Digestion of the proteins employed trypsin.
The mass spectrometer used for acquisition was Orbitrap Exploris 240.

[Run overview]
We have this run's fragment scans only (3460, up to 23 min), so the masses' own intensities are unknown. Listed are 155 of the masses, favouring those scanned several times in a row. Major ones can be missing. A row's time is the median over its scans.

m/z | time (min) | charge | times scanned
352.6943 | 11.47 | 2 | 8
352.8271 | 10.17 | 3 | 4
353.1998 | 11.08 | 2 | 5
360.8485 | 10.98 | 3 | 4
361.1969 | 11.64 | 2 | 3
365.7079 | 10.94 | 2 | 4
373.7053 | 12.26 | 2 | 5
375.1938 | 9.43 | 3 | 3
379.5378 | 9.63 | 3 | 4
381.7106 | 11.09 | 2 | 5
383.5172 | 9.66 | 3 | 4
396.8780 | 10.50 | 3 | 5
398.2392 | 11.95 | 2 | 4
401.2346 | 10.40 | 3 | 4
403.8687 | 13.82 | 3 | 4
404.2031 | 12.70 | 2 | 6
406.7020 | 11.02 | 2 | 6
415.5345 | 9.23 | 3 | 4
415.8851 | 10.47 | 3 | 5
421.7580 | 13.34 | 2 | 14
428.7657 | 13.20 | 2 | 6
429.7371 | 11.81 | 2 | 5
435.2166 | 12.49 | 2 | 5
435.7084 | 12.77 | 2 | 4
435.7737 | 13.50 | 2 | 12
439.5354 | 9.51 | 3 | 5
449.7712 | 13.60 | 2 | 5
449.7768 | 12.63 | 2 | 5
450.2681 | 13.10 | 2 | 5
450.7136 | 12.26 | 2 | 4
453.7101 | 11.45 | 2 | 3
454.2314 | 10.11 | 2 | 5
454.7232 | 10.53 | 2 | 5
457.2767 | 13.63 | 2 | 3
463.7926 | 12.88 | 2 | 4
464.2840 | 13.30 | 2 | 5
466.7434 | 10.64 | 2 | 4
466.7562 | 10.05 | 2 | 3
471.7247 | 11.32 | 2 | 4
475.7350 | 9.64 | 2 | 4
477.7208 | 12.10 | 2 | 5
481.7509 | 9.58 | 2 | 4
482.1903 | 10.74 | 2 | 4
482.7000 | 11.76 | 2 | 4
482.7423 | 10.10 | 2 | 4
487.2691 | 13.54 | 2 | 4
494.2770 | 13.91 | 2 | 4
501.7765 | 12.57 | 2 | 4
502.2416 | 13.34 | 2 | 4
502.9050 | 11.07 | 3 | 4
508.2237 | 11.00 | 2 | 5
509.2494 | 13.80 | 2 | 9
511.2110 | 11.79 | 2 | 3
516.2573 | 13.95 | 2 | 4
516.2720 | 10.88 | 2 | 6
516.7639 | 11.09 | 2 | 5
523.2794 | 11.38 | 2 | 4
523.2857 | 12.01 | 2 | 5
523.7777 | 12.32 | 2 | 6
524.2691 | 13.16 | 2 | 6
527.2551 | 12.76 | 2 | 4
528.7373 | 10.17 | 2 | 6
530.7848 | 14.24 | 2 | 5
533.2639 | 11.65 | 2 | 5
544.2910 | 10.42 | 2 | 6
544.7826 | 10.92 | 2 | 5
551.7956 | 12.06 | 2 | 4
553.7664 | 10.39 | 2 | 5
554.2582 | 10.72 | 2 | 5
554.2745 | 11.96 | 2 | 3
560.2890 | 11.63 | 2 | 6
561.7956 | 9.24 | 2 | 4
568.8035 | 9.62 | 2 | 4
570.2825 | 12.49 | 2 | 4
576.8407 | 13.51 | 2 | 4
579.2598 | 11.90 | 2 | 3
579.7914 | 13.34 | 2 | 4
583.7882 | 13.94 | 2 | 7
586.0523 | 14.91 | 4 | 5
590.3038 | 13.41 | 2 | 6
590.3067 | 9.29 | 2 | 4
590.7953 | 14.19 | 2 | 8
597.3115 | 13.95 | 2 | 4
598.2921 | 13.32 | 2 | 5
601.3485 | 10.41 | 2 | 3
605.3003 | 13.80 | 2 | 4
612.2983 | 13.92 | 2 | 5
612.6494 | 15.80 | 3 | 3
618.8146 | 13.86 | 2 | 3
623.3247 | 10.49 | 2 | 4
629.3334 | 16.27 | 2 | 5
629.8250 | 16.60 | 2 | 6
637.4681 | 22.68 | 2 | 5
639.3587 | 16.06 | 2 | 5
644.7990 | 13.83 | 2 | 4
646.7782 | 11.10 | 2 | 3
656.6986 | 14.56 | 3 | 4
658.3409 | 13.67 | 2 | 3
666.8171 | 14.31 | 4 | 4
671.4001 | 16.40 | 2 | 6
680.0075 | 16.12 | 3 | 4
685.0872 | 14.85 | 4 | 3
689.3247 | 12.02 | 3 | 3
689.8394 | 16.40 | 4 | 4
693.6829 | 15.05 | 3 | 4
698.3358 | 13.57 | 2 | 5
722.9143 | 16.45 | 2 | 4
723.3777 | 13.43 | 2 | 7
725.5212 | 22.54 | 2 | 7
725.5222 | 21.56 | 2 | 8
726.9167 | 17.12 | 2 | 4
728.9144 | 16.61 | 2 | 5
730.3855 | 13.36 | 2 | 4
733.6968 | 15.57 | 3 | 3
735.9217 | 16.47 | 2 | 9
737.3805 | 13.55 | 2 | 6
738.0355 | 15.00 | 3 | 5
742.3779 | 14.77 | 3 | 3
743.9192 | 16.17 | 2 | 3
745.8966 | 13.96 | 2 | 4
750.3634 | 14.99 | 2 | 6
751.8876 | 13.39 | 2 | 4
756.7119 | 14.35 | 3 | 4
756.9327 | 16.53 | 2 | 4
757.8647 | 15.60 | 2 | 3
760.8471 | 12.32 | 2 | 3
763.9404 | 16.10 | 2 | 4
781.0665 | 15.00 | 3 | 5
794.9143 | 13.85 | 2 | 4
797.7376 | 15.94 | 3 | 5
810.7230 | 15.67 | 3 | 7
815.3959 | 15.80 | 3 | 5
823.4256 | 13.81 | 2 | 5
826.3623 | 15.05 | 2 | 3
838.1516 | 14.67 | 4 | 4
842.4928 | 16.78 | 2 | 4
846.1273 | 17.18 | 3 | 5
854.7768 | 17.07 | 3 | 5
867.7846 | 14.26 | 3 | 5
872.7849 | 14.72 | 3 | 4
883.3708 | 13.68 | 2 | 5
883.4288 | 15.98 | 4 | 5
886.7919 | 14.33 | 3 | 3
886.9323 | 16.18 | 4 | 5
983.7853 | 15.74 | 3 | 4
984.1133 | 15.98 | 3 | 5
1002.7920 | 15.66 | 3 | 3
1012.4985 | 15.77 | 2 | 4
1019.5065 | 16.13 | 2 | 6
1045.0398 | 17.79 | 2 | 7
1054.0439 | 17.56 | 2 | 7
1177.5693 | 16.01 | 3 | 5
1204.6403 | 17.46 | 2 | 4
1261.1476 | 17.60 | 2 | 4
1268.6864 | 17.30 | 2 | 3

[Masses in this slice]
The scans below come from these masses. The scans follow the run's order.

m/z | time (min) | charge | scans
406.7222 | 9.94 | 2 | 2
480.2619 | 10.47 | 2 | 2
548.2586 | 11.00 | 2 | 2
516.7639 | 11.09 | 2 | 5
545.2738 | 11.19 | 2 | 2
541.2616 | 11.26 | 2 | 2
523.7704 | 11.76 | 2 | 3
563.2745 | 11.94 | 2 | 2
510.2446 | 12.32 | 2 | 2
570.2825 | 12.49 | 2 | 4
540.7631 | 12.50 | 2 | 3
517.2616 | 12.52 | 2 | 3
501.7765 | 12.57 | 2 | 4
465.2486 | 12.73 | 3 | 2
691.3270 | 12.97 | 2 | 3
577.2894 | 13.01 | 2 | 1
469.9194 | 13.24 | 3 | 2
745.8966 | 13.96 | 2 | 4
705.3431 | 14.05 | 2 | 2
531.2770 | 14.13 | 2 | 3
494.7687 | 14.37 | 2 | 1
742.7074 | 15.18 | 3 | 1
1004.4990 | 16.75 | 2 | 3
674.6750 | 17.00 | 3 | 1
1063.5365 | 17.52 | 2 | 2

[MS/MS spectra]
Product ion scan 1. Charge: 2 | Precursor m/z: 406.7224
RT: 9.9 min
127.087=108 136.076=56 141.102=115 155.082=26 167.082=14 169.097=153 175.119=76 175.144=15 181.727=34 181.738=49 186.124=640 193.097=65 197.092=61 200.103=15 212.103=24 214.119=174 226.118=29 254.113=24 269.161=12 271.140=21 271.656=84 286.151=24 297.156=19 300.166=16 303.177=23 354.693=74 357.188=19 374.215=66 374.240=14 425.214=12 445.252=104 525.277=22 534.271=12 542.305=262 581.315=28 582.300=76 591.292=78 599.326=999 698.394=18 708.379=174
Fragment annotation: 175.12 [y1], 599.33 [y5], 300.17 [y5++], 698.39 [y6], 214.12 [b2], 581.32 [y5-H2O], 582.30 [y5-NH3], 197.09 [b2-NH3], 186.12 [a2], 425.21 [int STVH]
Top hit: NVSTVHR
How sure: 55%
Runners-up: another sequence or form (prob. 45%)

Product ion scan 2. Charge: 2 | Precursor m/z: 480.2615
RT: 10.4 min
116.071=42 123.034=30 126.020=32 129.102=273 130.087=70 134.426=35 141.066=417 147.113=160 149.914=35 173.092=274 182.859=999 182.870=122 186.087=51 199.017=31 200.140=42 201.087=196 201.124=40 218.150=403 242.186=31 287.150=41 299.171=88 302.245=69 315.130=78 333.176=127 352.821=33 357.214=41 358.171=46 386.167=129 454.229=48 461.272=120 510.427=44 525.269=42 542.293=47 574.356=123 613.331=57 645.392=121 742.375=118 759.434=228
Fragment annotation: 147.11 [y1], 218.15 [y2], 333.18 [y3], 461.27 [y4], 574.36 [y5], 645.39 [y6], 759.43 [y7], 201.09 [b2], 315.13 [b3], 386.17 [b4], 742.38 [b7], 129.10 [y1-H2O], 130.09 [y1-NH3], 200.14 [y2-H2O], 201.12 [y2-NH3], 173.09 [a2], 358.17 [a4], 186.09 [int NA], 242.19 [int LK], 299.17 [int NAL], 357.21 [int LKD]
Top hit: GE(me)NALKDAK
How sure: 90%

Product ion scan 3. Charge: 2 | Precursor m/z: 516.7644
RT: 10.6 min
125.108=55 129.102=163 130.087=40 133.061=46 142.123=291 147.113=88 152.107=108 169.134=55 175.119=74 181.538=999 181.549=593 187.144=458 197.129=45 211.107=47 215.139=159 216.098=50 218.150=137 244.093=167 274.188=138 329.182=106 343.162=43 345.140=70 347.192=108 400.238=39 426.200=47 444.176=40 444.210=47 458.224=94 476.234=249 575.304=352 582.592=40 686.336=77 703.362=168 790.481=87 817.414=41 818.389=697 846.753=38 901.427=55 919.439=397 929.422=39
Fragment annotation: 147.11 [y1], 218.15 [y2], 347.19 [y3], 575.30 [y5], 818.39 [y7], 919.44 [y8], 215.14 [b2], 329.18 [b3], 458.22 [b4], 686.34 [b6], 129.10 [y1-H2O], 130.09 [y1-NH3], 444.21 [y4-H2O], 901.43 [y8-H2O], 197.13 [b2-H2O], 187.14 [a2], 216.10 [int TN], 244.09 [int NE], 345.14 [int TNE]
Top hit: LTNELDEAK
How sure: 99%

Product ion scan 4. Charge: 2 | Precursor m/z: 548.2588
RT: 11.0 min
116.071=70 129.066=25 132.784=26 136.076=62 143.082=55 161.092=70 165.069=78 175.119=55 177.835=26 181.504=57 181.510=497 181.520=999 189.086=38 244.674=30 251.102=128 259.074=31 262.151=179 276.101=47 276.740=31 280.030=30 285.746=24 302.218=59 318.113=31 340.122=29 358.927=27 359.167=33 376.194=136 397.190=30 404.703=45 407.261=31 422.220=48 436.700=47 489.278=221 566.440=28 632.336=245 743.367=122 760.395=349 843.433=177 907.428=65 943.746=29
Fragment annotation: 175.12 [y1], 262.15 [y2], 376.19 [y3], 489.28 [y4], 632.34 [y5], 760.40 [y6], 907.43 [y7], 189.09 [b2], 359.17 [y3-NH3], 743.37 [y6-NH3], 843.43 [y7-CH4SO], 318.11 [b3-H2O], 161.09 [a2]
Top hit: STM(ox)QE(me)LNSR
How sure: 90%

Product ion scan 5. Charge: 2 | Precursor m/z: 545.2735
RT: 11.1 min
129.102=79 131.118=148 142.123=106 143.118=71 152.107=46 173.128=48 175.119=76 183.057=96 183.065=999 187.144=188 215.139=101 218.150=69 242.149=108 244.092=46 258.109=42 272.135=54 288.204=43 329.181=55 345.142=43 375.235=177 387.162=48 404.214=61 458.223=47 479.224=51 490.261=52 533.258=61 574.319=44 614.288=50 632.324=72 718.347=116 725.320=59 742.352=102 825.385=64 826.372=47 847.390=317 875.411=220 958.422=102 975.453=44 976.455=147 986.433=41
Against scan 3, this peptide measures about 57.02 Da heavier. Recurring here: scan 3's b2, b3, b4 and y2. Shifted by that mass: scan 3's y3 to 404.21, y5 to 632.32, y7 to 875.41, y8 to 976.46.
Fragment annotation: 218.15 [y2], 404.21 [y3], 632.32 [y5], 875.41 [y7], 976.46 [y8], 215.14 [b2], 329.18 [b3], 458.22 [b4], 129.10 [y1-H2O], 187.14 [a2], 345.14 [int TNE]
Top hit: LTNELDE(cam)AK
How sure: 70%
Runners-up: another sequence or form (prob. 30%)

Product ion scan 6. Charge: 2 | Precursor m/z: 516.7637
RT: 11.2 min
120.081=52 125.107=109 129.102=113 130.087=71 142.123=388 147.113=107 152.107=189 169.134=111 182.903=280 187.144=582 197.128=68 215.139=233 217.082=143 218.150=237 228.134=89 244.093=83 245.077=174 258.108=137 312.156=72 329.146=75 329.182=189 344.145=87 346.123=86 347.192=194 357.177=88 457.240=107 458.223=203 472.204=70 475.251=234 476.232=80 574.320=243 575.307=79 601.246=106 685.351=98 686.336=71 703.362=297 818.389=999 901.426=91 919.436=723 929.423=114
The same precursor as scan 3. The peaks in common include that scan's b4, b6, y1, y2, y3, y5, y7 and y8.
Fragment annotation: 147.11 [y1], 218.15 [y2], 347.19 [y3], 575.31 [y5], 818.39 [y7], 919.44 [y8], 215.14 [b2], 329.18 [b3], 458.22 [b4], 686.34 [b6], 129.10 [y1-H2O], 130.09 [y1-NH3], 901.43 [y8-H2O], 197.13 [b2-H2O], 312.16 [b3-NH3], 187.14 [a2], 217.08 [int DE-CO], 244.09 [int NE], 245.08 [int DE], 357.18 [int NEL], 472.20 [int NELD]
Top hit: LTNELDEAK
How sure: 99%

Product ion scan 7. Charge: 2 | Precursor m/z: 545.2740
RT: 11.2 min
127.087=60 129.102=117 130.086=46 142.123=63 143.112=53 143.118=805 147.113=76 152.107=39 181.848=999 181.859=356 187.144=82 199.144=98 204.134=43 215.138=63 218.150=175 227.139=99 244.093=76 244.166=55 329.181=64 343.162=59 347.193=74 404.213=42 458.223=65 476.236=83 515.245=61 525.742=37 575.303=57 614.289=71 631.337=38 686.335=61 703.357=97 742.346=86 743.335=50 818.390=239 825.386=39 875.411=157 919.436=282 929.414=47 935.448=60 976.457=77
Relative to scan 3, the neutral mass is about 57.02 Da heavier. Recurring here: that scan's y1, y2, y3, y5, y7 and y8. Shifted by that mass: that scan's b4 to 515.25.
Fragment annotation: 147.11 [y1], 218.15 [y2], 347.19 [y3], 575.30 [y5], 818.39 [y7], 919.44 [y8], 515.25 [b4], 129.10 [y1-H2O], 130.09 [y1-NH3], 329.18 [y3-H2O], 686.34 [y6-H2O], 143.12 [a1], 244.17 [a2], 458.22 [int TNEL]
Top hit: (cam)-LTNELDEAK
How sure: 65%
Runners-up: LTNE(cam)LDEAK (prob. 5%); another sequence or form (prob. 30%)

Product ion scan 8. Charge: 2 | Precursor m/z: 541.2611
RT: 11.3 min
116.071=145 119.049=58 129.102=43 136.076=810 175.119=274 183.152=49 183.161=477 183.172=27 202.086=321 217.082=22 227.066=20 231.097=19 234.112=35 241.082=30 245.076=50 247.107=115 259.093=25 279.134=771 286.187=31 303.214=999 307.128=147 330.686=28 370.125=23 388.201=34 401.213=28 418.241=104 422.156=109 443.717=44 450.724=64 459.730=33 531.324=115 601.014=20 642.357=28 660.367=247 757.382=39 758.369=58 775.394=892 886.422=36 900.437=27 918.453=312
Fragment annotation: 175.12 [y1], 303.21 [y2], 418.24 [y3], 531.32 [y4], 660.37 [y5], 330.69 [y5++], 918.45 [y7], 459.73 [y7++], 422.16 [b3], 286.19 [y2-NH3], 401.21 [y3-NH3], 642.36 [y5-H2O], 900.44 [y7-H2O], 450.72 [y7-H2O++], 231.10 [int EE-CO], 241.08 [int EE-H2O], 259.09 [int EE], 136.08 [Y immonium]
Top hit: YEEEIN(deam)KR
How sure: 99%

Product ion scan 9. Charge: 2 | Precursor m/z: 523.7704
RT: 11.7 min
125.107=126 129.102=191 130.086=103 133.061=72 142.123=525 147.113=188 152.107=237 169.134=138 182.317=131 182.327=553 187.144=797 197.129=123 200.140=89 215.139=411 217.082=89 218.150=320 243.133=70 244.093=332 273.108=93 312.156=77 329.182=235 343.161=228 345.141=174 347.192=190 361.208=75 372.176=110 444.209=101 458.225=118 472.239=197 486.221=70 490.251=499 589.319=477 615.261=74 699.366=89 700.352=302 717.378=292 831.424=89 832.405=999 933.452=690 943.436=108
Fragment annotation: nothing assigned
Top hit: unidentified

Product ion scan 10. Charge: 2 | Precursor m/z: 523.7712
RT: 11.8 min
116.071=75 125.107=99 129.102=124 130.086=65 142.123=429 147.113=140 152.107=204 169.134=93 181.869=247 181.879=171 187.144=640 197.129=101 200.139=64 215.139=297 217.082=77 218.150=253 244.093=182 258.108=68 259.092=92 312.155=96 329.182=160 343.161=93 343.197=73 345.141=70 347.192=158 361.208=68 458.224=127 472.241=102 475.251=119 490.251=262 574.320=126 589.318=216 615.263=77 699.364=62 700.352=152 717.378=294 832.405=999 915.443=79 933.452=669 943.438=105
Fragment annotation: nothing assigned
Top hit: no peptide assigned

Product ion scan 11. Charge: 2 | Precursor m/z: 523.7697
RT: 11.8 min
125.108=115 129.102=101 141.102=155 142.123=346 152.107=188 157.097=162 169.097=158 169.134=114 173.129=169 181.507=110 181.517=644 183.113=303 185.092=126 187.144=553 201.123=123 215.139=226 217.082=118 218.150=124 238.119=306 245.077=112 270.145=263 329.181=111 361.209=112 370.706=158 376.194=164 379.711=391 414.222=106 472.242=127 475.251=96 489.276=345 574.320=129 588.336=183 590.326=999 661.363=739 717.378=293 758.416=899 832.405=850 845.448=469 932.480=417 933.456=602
Compared with scan 3, the neutral mass is about 14.01 Da heavier. The peaks in common include scan 3's b2, b3 and y2. Moved by the same mass: that scan's y3 to 361.21, y7 to 832.41, y8 to 933.46.
Fragment annotation: 218.15 [y2], 361.21 [y3], 832.41 [y7], 933.46 [y8], 215.14 [b2], 329.18 [b3], 129.10 [y1-H2O], 201.12 [y2-NH3], 187.14 [a2]
Top hit: LTNELDE(me)AK
How sure: 75%
Runners-up: LTNE(me)LDEAK (prob. 15%)

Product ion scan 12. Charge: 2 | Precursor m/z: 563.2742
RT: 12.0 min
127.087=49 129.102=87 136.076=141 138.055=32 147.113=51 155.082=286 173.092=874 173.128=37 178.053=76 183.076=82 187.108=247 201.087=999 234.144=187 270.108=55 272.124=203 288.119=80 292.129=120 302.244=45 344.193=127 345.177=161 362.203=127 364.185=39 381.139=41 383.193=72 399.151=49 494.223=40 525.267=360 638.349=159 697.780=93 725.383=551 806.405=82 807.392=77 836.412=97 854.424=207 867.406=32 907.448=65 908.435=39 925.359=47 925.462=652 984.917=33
Fragment annotation: 147.11 [y1], 234.14 [y2], 362.20 [y3], 525.27 [y4], 638.35 [y5], 725.38 [y6], 854.42 [y7], 925.46 [y8], 201.09 [b2], 272.12 [b3], 129.10 [y1-H2O], 344.19 [y3-H2O], 345.18 [y3-NH3], 836.41 [y7-H2O], 907.45 [y8-H2O], 908.44 [y8-NH3], 183.08 [b2-H2O], 173.09 [a2], 270.11 [int AES-H2O], 288.12 [int AES], 292.13 [int YQ], 364.19 [int SLY], 136.08 [Y immonium]
Top hit: AEAESLYQSK
How sure: 99%

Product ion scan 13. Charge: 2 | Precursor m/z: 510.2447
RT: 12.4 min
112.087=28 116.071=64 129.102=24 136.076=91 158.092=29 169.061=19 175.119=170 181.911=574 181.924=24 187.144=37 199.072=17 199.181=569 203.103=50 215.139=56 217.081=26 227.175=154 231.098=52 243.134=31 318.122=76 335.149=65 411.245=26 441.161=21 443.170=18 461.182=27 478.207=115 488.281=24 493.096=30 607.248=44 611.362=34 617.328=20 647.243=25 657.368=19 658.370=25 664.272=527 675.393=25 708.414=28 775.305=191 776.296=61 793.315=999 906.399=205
Fragment annotation: 175.12 [y1], 335.15 [y2], 478.21 [y3], 607.25 [y4], 664.27 [y5], 793.32 [y6], 906.40 [y7], 227.18 [b2], 158.09 [y1-NH3], 318.12 [y2-NH3], 461.18 [y3-NH3], 647.24 [y5-NH3], 775.31 [y6-H2O], 199.18 [a2], 215.14 [int LE-CO], 243.13 [int LE], 112.09 [R-NH3 immonium]
Top hit: LLEGEE(me)C(cam)R
How sure: 90%

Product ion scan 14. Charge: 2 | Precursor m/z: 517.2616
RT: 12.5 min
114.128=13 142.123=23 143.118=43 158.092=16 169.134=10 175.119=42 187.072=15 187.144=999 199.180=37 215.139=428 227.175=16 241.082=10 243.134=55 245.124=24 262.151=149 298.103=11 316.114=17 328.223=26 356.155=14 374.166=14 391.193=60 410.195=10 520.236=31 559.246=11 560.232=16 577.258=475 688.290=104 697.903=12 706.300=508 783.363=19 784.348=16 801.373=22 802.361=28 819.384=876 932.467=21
Fragment annotation: 175.12 [y1], 262.15 [y2], 391.19 [y3], 520.24 [y4], 577.26 [y5], 706.30 [y6], 819.38 [y7], 410.20 [y7++], 932.47 [y8], 215.14 [b2], 328.22 [b3], 158.09 [y1-NH3], 245.12 [y2-NH3], 374.17 [y3-NH3], 559.25 [y5-H2O], 560.23 [y5-NH3], 688.29 [y6-H2O], 801.37 [y7-H2O], 802.36 [y7-NH3], 187.14 [a2], 187.07 [int EG], 199.18 [int LL-CO], 227.18 [int LL], 243.13 [int LE], 298.10 [int EGE-H2O], 316.11 [int EGE]
Top hit: TLLEGEESR
How sure: 99%

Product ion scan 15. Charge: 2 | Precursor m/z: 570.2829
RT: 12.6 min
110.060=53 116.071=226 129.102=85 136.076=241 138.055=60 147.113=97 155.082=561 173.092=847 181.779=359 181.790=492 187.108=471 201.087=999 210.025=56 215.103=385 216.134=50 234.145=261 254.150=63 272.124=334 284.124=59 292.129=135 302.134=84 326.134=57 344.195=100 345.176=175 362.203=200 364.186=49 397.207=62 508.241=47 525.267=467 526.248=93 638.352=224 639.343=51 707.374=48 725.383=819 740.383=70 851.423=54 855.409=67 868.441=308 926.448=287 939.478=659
Against scan 12, this peptide measures about 14.02 Da heavier. Shared peaks include that scan's b2, b3, y1, y2, y3, y4, y5 and y6. Shifted by that mass: scan 12's y7 to 868.44, y8 to 939.48.
Fragment annotation: 147.11 [y1], 234.15 [y2], 362.20 [y3], 525.27 [y4], 638.35 [y5], 725.38 [y6], 868.44 [y7], 939.48 [y8], 201.09 [b2], 272.12 [b3], 129.10 [y1-H2O], 216.13 [y2-H2O], 344.20 [y3-H2O], 345.18 [y3-NH3], 508.24 [y4-NH3], 707.37 [y6-H2O], 526.25 [y9-NH3++], 173.09 [a2], 187.11 [int AE(me)-CO], 215.10 [int AE(me)], 284.12 [int AE(me)S-H2O], 292.13 [int YQ], 302.13 [int AE(me)S], 364.19 [int SLY], 136.08 [Y immonium]
Top hit: AEAE(me)SLYQSK
How sure: 90%

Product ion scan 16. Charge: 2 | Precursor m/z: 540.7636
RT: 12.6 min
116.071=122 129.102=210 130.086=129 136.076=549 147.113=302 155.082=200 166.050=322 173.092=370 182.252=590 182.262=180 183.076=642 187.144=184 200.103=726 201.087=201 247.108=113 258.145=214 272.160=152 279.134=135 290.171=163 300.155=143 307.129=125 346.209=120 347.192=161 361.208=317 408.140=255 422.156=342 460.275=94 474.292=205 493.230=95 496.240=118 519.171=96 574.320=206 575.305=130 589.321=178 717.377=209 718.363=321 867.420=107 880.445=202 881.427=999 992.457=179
Fragment annotation: 147.11 [y1], 346.21 [y3], 574.32 [y5], 717.38 [y6], 880.45 [y7], 201.09 [b2], 129.10 [y1-H2O], 130.09 [y1-NH3], 258.15 [y2-NH3], 992.46 [y8-NH3], 496.24 [y8-H2O++], 183.08 [b2-H2O], 173.09 [a2], 300.16 [int DLA], 422.16 [int YE(me)D], 136.08 [Y immonium]
Top hit: AEYE(me)DLAQK
How sure: 90%

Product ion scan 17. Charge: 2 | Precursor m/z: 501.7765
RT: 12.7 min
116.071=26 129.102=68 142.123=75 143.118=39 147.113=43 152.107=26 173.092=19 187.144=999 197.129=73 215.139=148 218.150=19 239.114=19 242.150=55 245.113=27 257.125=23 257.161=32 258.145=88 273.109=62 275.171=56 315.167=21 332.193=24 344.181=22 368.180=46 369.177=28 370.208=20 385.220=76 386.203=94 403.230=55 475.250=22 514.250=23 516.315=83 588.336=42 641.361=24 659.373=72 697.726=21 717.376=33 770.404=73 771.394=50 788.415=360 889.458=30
Fragment annotation: 147.11 [y1], 218.15 [y2], 332.19 [y3], 475.25 [y4], 588.34 [y5], 717.38 [y6], 788.42 [y7], 889.46 [y8], 215.14 [b2], 129.10 [y1-H2O], 315.17 [y3-NH3], 770.40 [y7-H2O], 771.39 [y7-NH3], 197.13 [b2-H2O], 187.14 [a2], 173.09 [int TA]
Top hit: LTAEIE(me)NAK
How sure: 90%

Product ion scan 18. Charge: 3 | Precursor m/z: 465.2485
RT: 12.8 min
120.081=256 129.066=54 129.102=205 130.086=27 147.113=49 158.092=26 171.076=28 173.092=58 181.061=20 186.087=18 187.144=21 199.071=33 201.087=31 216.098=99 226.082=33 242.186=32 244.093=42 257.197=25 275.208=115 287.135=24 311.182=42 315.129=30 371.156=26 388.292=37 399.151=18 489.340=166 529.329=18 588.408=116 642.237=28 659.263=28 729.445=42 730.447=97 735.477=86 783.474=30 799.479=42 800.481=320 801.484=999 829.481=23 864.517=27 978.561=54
Fragment annotation: 147.11 [y1], 275.21 [y2], 388.29 [y3], 489.34 [y4], 588.41 [y5], 735.48 [y6], 864.52 [y7], 978.56 [y8], 216.10 [b2], 287.14 [b3], 659.26 [b6], 129.10 [y1-H2O], 130.09 [y1-NH3], 257.20 [y2-H2O], 199.07 [b2-NH3], 399.15 [b4-NH3], 642.24 [b6-NH3], 315.13 [int NAE], 120.08 [F immonium]
Top hit: TNAENEFVTIKK
How sure: 99%

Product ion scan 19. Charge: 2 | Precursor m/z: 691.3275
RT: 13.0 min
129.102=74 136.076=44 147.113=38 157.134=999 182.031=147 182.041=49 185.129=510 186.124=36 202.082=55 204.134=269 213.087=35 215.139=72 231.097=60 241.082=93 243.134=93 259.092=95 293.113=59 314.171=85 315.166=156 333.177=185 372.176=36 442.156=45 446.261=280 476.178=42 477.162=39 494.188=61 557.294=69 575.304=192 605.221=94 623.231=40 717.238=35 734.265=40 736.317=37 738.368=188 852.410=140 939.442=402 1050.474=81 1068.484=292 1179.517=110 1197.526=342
Fragment annotation: 147.11 [y1], 204.13 [y2], 333.18 [y3], 446.26 [y4], 575.30 [y5], 738.37 [y6], 852.41 [y7], 939.44 [y8], 1068.48 [y9], 1197.53 [y10], 185.13 [b2], 314.17 [b3], 129.10 [y1-H2O], 186.12 [y2-H2O], 315.17 [y3-H2O], 557.29 [y5-H2O], 1050.47 [y9-H2O], 1179.52 [y10-H2O], 157.13 [a2], 202.08 [int SN], 215.14 [int LE-CO], 231.10 [int EE-CO], 241.08 [int EE-H2O], 243.13 [int LE], 259.09 [int EE], 293.11 [int YE], 372.18 [int LEE], 494.19 [int ESNY], 136.08 [Y immonium]
Top hit: ALEESNYELEGK
How sure: 99%

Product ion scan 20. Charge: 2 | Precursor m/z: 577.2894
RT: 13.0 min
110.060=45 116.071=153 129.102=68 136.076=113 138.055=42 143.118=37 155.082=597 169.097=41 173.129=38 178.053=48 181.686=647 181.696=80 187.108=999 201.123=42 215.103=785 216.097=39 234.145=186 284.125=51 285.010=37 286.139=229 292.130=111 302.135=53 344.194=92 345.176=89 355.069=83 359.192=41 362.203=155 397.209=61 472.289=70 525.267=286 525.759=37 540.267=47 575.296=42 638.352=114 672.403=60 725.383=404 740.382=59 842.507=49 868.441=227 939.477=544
Compared with scan 15, the neutral mass is about 14.01 Da heavier. Shared peaks include that scan's y2, y3, y4, y5, y6, y7 and y8. Shifted by that mass: scan 15's b2 to 215.10, b3 to 286.14.
Fragment annotation: 234.15 [y2], 362.20 [y3], 525.27 [y4], 638.35 [y5], 725.38 [y6], 868.44 [y7], 939.48 [y8], 215.10 [b2], 286.14 [b3], 129.10 [y1-H2O], 344.19 [y3-H2O], 345.18 [y3-NH3], 187.11 [a2], 173.13 [int SL-CO], 201.12 [int SL], 216.10 [int QS], 284.13 [int AE(me)S-H2O], 292.13 [int YQ], 302.14 [int AE(me)S], 136.08 [Y immonium]
Top hit: AE(me)AE(me)SLYQSK
How sure: 90%

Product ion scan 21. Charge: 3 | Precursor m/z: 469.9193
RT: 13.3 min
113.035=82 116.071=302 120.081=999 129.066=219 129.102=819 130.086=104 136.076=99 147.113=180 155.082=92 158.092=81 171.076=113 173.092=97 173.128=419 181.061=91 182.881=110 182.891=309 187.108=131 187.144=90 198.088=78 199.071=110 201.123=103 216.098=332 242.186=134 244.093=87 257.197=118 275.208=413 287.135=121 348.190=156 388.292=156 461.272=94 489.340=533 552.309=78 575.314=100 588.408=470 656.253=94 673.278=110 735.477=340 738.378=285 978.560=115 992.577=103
Fragment annotation: 147.11 [y1], 275.21 [y2], 388.29 [y3], 489.34 [y4], 588.41 [y5], 735.48 [y6], 992.58 [y8], 216.10 [b2], 287.14 [b3], 673.28 [b6], 129.10 [y1-H2O], 130.09 [y1-NH3], 257.20 [y2-H2O], 552.31 [y9-H2O++], 198.09 [b2-H2O], 199.07 [b2-NH3], 656.25 [b6-NH3], 173.13 [int VT-CO], 201.12 [int VT], 242.19 [int IK], 244.09 [int EN], 348.19 [int FVT], 120.08 [F immonium]
Top hit: TNAENE(me)FVTIKK
How sure: 45%
Runners-up: TNAE(me)NEFVTIKK (prob. 40%)

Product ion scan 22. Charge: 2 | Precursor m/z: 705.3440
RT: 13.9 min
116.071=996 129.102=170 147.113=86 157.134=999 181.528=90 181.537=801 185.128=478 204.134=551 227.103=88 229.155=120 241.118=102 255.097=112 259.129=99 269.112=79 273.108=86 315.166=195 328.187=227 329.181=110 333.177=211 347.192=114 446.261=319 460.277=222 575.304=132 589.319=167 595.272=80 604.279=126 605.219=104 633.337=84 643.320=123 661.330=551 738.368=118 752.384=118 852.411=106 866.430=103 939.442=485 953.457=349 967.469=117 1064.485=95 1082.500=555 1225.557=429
Fragment annotation: nothing assigned
Top hit: unidentified

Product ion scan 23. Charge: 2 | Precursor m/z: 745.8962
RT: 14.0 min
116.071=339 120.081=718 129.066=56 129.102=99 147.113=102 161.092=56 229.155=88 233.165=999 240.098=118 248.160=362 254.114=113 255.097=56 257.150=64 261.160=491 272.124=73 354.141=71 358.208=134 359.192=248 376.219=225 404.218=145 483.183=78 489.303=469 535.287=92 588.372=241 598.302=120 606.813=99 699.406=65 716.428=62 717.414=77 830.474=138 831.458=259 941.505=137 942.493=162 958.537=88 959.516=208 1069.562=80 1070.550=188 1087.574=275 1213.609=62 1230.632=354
Fragment annotation: 147.11 [y1], 248.16 [y2], 717.41 [y6], 831.46 [y7], 959.52 [y8], 1087.57 [y9], 1230.63 [y10], 261.16 [b2], 404.22 [b3], 129.10 [y1-H2O], 359.19 [y3-H2O], 699.41 [y6-H2O], 941.51 [y8-H2O], 942.49 [y8-NH3], 1069.56 [y9-H2O], 1070.55 [y9-NH3], 535.29 [y9-H2O++], 1213.61 [y10-NH3], 606.81 [y10-H2O++], 233.17 [a2], 376.22 [a3], 229.16 [int LE(me)-CO], 254.11 [int E(me)Q-H2O], 257.15 [int LE(me)], 272.12 [int E(me)Q], 120.08 [F immonium]
Top hit: FLE(me)QQNQVLETK
How sure: 90%

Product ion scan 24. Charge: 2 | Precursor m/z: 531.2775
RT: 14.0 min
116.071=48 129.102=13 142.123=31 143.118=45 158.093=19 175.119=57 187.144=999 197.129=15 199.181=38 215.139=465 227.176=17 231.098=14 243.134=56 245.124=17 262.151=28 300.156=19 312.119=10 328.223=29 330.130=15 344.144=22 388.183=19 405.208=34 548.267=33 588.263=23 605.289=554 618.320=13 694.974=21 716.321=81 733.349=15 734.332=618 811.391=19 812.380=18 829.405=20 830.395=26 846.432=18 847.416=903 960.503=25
Relative to scan 14, the neutral mass is about 28.03 Da heavier. The peaks in common include scan 14's b2, b3, y1 and y2. Moved by the same mass: that scan's y4 to 548.27, y5 to 605.29, y6 to 734.33, y7 to 847.42, y8 to 960.50.
Fragment annotation: 175.12 [y1], 262.15 [y2], 405.21 [y3], 548.27 [y4], 605.29 [y5], 734.33 [y6], 847.42 [y7], 960.50 [y8], 215.14 [b2], 328.22 [b3], 158.09 [y1-NH3], 245.12 [y2-NH3], 388.18 [y3-NH3], 588.26 [y5-NH3], 716.32 [y6-H2O], 829.41 [y7-H2O], 830.40 [y7-NH3], 197.13 [b2-H2O], 187.14 [a2], 199.18 [int LL-CO], 227.18 [int LL], 231.10 [int E(me)S], 243.13 [int LE], 300.16 [int LEG], 312.12 [int EGE(me)-H2O], 330.13 [int EGE(me)], 344.14 [int GE(me)E(me)]
Top hit: TLLEGE(me)E(me)SR
How sure: 90%

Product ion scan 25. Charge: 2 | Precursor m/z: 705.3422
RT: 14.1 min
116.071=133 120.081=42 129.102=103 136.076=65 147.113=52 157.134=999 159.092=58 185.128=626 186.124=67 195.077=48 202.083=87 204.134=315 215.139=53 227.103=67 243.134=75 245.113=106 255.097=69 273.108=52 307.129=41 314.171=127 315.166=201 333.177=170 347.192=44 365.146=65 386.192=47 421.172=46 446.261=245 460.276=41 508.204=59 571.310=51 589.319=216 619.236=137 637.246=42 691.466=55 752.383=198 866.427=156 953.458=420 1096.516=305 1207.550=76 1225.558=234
Compared with scan 19, this peptide measures about 28.03 Da heavier. Shared peaks include that scan's b2, b3, y1, y2, y3 and y4. Moved by the same mass: scan 19's y9 to 1096.52, y10 to 1225.56.
Fragment annotation: 147.11 [y1], 204.13 [y2], 333.18 [y3], 446.26 [y4], 589.32 [y5], 752.38 [y6], 866.43 [y7], 953.46 [y8], 1096.52 [y9], 1225.56 [y10], 185.13 [b2], 314.17 [b3], 129.10 [y1-H2O], 186.12 [y2-H2O], 315.17 [y3-H2O], 571.31 [y5-H2O], 1207.55 [y10-H2O], 157.13 [a2], 202.08 [int SN], 215.14 [int LE-CO], 243.13 [int LE], 245.11 [int EE(me)-CO], 255.10 [int EE(me)-H2O], 273.11 [int EE(me)], 307.13 [int YE(me)], 365.15 [int SNY], 386.19 [int LEE(me)], 421.17 [int NYE(me)], 508.20 [int E(me)SNY], 136.08 [Y immonium]
Top hit: ALEE(me)SNYE(me)LEGK
How sure: 85%
Runners-up: another sequence or form (prob. 15%)

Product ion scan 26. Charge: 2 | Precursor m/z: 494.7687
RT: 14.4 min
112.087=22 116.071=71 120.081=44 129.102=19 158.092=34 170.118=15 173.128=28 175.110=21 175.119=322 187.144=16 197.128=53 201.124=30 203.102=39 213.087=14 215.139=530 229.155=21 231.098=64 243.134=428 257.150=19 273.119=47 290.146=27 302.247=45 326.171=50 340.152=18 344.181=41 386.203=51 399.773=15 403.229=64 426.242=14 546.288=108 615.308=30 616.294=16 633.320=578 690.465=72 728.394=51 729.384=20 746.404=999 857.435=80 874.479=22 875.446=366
Fragment annotation: 175.12 [y1], 546.29 [y4], 633.32 [y5], 746.40 [y6], 875.45 [y7], 243.13 [b2], 158.09 [y1-NH3], 615.31 [y5-H2O], 616.29 [y5-NH3], 728.39 [y6-H2O], 729.38 [y6-NH3], 857.44 [y7-H2O], 215.14 [a2], 173.13 [int IS-CO], 201.12 [int IS], 112.09 [R-NH3 immonium]
Top hit: IEISQ(deam)LER
How sure: 95%

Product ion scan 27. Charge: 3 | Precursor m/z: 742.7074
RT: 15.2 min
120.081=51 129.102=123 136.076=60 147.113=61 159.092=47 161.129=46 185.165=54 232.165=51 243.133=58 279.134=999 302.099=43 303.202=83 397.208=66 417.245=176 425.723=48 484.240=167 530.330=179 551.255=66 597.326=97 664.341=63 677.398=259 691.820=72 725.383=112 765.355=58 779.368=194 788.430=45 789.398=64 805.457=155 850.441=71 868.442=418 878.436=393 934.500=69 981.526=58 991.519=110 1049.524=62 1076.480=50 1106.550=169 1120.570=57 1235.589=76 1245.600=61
Fragment annotation: 147.11 [y1], 397.21 [y3], 484.24 [y4], 597.33 [y5], 725.38 [y6], 868.44 [y7], 981.53 [y8], 789.40 [b7], 1245.60 [b11], 129.10 [y1-H2O], 425.72 [y7-H2O++], 136.08 [Y immonium]
Top hit: SKELTTEIDNNIE(me)QISSYK
How sure: 40%
Runners-up: another sequence or form (prob. 60%)

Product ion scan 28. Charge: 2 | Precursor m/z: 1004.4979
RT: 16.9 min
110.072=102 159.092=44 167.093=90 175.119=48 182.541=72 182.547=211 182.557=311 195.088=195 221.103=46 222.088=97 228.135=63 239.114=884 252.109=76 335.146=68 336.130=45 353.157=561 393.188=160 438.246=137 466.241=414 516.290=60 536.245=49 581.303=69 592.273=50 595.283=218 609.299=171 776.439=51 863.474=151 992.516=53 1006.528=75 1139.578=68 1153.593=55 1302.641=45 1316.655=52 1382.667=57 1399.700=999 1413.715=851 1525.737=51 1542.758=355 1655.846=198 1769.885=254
Fragment annotation: 175.12 [y1], 516.29 [y4], 776.44 [y6], 863.47 [y7], 992.52 [y8], 1139.58 [y9], 1302.64 [y10], 1399.70 [y11], 1542.76 [y12], 1655.85 [y13], 1769.89 [y14], 239.11 [b2], 353.16 [b3], 466.24 [b4], 609.30 [b5], 1382.67 [y11-NH3], 1525.74 [y12-NH3], 221.10 [b2-H2O], 335.15 [b3-H2O], 336.13 [b3-NH3], 592.27 [b5-NH3], 438.25 [a4], 581.30 [a5], 228.14 [int NL], 252.11 [int HN], 110.07 [H immonium]
Top hit: THNLE(me)PYFESFINNLR
How sure: 90%

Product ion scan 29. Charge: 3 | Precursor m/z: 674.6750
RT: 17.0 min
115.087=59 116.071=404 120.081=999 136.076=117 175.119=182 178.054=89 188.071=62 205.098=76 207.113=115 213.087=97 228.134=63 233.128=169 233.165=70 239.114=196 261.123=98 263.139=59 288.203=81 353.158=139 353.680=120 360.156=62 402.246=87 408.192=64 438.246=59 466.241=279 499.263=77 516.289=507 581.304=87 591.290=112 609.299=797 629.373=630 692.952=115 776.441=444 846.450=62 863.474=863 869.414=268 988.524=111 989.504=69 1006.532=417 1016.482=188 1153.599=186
Compared with scan 28, this peptide measures about 14.02 Da heavier. Shared peaks include that scan's b2, b3, b4, b5, y1, y4, y6 and y7. Shifted by that mass: scan 28's y8 to 1006.53, y9 to 1153.60.
Fragment annotation: 175.12 [y1], 288.20 [y2], 402.25 [y3], 516.29 [y4], 629.37 [y5], 776.44 [y6], 863.47 [y7], 1006.53 [y8], 1153.60 [y9], 239.11 [b2], 353.16 [b3], 466.24 [b4], 609.30 [b5], 353.68 [b6++], 869.41 [b7], 1016.48 [b8], 499.26 [y4-NH3], 846.45 [y7-NH3], 988.52 [y8-H2O], 989.50 [y8-NH3], 591.29 [b5-H2O], 438.25 [a4], 581.30 [a5], 228.13 [int NL], 233.13 [int PY-CO], 261.12 [int PY], 408.19 [int PYF], 120.08 [F immonium], 136.08 [Y immonium]
Top hit: THNLE(me)PYFE(me)SFINNLR
How sure: 90%

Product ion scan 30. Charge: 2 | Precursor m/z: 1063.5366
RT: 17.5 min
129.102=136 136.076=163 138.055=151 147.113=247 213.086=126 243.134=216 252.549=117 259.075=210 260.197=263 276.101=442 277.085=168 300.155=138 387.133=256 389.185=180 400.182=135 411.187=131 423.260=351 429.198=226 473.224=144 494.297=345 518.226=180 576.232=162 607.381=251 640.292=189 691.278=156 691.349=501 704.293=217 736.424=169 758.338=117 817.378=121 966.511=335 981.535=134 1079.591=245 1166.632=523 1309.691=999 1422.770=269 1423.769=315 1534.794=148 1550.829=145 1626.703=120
Fragment annotation: 147.11 [y1], 260.20 [y2], 423.26 [y3], 494.30 [y4], 607.38 [y5], 736.42 [y6], 966.51 [y8], 1079.59 [y9], 1166.63 [y10], 1309.69 [y11], 1422.77 [y12], 1550.83 [y13], 300.16 [b3], 429.20 [b4], 576.23 [b5], 704.29 [b6], 817.38 [b7], 129.10 [y1-H2O], 411.19 [b4-H2O], 640.29 [b6-CH4SO], 243.13 [int LE], 259.08 [int EM(ox)-H2O], 276.10 [int M(ox)Q], 277.09 [int EM(ox)], 389.19 [int M(ox)QI], 473.22 [int LTEE], 518.23 [int LEM(ox)Q], 136.08 [Y immonium], 1423.77 [y12 M+1]
Top hit: ADLEM(ox)QIE(me)SLTEELAYLK
How sure: 90%

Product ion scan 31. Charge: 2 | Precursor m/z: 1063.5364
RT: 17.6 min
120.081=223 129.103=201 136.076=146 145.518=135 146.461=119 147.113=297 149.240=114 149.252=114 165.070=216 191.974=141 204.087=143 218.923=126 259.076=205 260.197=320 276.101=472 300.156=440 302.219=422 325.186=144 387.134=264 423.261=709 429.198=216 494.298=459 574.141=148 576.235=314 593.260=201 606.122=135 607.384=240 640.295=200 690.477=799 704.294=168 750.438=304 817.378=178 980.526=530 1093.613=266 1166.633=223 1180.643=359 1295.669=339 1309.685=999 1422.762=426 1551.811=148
Same precursor as scan 30 and at about the same time. A modification may sit on another residue here, which would move the fragments between the two sites. The peaks in common include that scan's b7, y1, y2, y3, y4, y5, y11 and y12.
Fragment annotation: 147.11 [y1], 260.20 [y2], 423.26 [y3], 494.30 [y4], 607.38 [y5], 750.44 [y6], 980.53 [y8], 1093.61 [y9], 1180.64 [y10], 1309.69 [y11], 1422.76 [y12], 300.16 [b3], 429.20 [b4], 576.24 [b5], 704.29 [b6], 817.38 [b7], 129.10 [y1-H2O], 640.30 [b6-CH4SO], 276.10 [int M(ox)Q], 136.08 [Y immonium]
Top hit: ADLEM(ox)QIESLTEE(me)LAYLK
How sure: 85%
Runners-up: another sequence or form (prob. 15%)

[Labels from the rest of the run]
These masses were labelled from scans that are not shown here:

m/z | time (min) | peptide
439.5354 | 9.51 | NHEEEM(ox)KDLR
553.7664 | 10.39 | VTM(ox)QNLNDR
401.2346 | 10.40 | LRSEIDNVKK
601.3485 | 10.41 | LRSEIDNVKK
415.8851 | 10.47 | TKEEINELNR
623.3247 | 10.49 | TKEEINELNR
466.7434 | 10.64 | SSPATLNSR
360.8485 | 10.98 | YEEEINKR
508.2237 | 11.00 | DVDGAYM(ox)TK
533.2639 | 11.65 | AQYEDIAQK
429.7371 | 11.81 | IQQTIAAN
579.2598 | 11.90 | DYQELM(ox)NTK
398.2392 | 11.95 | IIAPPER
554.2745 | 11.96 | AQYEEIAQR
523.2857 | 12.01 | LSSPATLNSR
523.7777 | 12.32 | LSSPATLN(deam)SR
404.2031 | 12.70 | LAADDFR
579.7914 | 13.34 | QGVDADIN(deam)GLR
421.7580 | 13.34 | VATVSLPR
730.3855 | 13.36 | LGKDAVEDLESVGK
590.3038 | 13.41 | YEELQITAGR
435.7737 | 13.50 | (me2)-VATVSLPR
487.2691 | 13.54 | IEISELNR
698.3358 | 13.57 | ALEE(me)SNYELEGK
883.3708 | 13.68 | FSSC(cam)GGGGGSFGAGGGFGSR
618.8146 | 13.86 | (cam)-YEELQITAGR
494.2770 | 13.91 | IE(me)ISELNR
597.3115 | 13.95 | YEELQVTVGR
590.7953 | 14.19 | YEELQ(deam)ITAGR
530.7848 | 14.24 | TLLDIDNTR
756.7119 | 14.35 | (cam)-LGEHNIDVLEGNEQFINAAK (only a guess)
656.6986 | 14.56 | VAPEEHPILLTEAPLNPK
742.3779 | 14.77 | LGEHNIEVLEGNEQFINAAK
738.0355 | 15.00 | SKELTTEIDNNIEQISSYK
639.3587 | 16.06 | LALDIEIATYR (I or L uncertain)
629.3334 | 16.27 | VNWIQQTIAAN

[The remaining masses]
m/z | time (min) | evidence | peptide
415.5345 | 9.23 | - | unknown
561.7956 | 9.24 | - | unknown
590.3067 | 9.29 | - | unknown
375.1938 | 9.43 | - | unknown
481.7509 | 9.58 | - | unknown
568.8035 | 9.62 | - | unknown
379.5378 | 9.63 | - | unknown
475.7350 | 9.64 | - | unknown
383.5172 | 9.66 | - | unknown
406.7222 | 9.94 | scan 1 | NVSTVHR (uncertain)
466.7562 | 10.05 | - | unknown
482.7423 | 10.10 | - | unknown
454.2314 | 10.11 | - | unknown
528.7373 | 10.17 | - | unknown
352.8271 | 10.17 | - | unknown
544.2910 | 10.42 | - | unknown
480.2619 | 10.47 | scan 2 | GE(me)NALKDAK
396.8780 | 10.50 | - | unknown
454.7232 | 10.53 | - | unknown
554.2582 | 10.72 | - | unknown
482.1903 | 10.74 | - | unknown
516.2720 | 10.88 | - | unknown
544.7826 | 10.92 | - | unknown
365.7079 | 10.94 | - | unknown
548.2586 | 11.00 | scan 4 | STM(ox)QE(me)LNSR
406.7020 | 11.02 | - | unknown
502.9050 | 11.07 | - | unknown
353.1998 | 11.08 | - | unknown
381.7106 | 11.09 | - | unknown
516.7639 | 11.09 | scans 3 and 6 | LTNELDEAK
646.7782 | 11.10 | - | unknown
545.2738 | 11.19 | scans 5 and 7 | LTNELDE(cam)AK (uncertain)
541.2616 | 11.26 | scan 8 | YEEEIN(deam)KR
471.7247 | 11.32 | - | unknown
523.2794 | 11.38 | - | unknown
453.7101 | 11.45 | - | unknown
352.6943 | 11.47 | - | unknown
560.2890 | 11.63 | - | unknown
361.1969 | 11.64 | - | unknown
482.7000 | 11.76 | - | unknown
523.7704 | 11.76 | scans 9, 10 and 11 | LTNELDE(me)AK (site uncertain)
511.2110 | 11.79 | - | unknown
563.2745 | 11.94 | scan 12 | AEAESLYQSK
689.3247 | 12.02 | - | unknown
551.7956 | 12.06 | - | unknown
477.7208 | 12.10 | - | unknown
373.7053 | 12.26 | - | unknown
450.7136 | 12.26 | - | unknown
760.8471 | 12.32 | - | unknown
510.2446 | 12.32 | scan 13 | LLEGEE(me)C(cam)R
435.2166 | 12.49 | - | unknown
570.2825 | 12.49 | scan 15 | AEAE(me)SLYQSK
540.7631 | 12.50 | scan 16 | AEYE(me)DLAQK
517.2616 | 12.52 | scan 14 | TLLEGEESR
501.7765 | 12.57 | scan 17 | LTAEIE(me)NAK
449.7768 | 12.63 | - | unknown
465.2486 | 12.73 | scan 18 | TNAENEFVTIKK
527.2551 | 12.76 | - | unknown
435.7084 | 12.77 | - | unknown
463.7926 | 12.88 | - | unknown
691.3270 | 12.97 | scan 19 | ALEESNYELEGK
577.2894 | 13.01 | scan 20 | AE(me)AE(me)SLYQSK
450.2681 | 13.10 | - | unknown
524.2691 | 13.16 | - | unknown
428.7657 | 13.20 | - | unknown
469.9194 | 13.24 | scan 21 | TNAENE(me)FVTIKK (site uncertain)
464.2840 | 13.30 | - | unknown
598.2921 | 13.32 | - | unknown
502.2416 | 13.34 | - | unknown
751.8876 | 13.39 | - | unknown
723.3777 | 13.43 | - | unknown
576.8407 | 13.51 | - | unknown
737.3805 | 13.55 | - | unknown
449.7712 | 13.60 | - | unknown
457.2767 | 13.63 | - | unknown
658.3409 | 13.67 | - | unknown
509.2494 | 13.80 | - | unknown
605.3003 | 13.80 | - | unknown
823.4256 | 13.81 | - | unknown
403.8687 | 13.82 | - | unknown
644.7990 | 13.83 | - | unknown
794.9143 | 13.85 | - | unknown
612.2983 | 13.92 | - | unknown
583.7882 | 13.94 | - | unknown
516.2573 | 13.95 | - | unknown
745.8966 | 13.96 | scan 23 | FLE(me)QQNQVLETK
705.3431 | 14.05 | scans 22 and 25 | ALEE(me)SNYE(me)LEGK
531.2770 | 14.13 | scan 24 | TLLEGE(me)E(me)SR
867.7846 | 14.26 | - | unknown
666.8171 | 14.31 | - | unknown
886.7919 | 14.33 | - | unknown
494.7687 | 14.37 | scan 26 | IEISQ(deam)LER
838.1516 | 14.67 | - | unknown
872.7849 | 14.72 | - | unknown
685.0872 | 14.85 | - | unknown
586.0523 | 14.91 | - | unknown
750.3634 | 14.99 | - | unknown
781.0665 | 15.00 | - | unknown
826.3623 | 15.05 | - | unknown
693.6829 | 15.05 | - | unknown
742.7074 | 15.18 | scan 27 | SKELTTEIDNNIE(me)QISSYK (only a guess)
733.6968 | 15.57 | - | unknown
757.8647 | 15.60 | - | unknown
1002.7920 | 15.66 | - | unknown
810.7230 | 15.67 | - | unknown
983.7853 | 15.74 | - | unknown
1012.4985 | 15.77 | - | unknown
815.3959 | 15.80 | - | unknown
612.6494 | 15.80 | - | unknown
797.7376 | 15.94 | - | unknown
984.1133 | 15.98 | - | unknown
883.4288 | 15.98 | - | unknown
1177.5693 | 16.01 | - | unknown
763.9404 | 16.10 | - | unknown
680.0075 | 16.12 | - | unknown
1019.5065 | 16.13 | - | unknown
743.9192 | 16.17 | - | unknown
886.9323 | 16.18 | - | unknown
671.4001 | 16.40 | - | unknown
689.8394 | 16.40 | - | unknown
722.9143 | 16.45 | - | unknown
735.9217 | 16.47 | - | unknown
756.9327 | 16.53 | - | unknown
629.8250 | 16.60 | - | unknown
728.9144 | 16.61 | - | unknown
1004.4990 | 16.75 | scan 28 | THNLE(me)PYFESFINNLR
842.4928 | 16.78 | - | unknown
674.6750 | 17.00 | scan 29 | THNLE(me)PYFE(me)SFINNLR
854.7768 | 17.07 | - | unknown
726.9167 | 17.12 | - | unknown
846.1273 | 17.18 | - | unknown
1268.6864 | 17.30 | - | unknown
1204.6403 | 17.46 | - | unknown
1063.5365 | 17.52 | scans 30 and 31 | ADLEM(ox)QIE(me)SLTEELAYLK
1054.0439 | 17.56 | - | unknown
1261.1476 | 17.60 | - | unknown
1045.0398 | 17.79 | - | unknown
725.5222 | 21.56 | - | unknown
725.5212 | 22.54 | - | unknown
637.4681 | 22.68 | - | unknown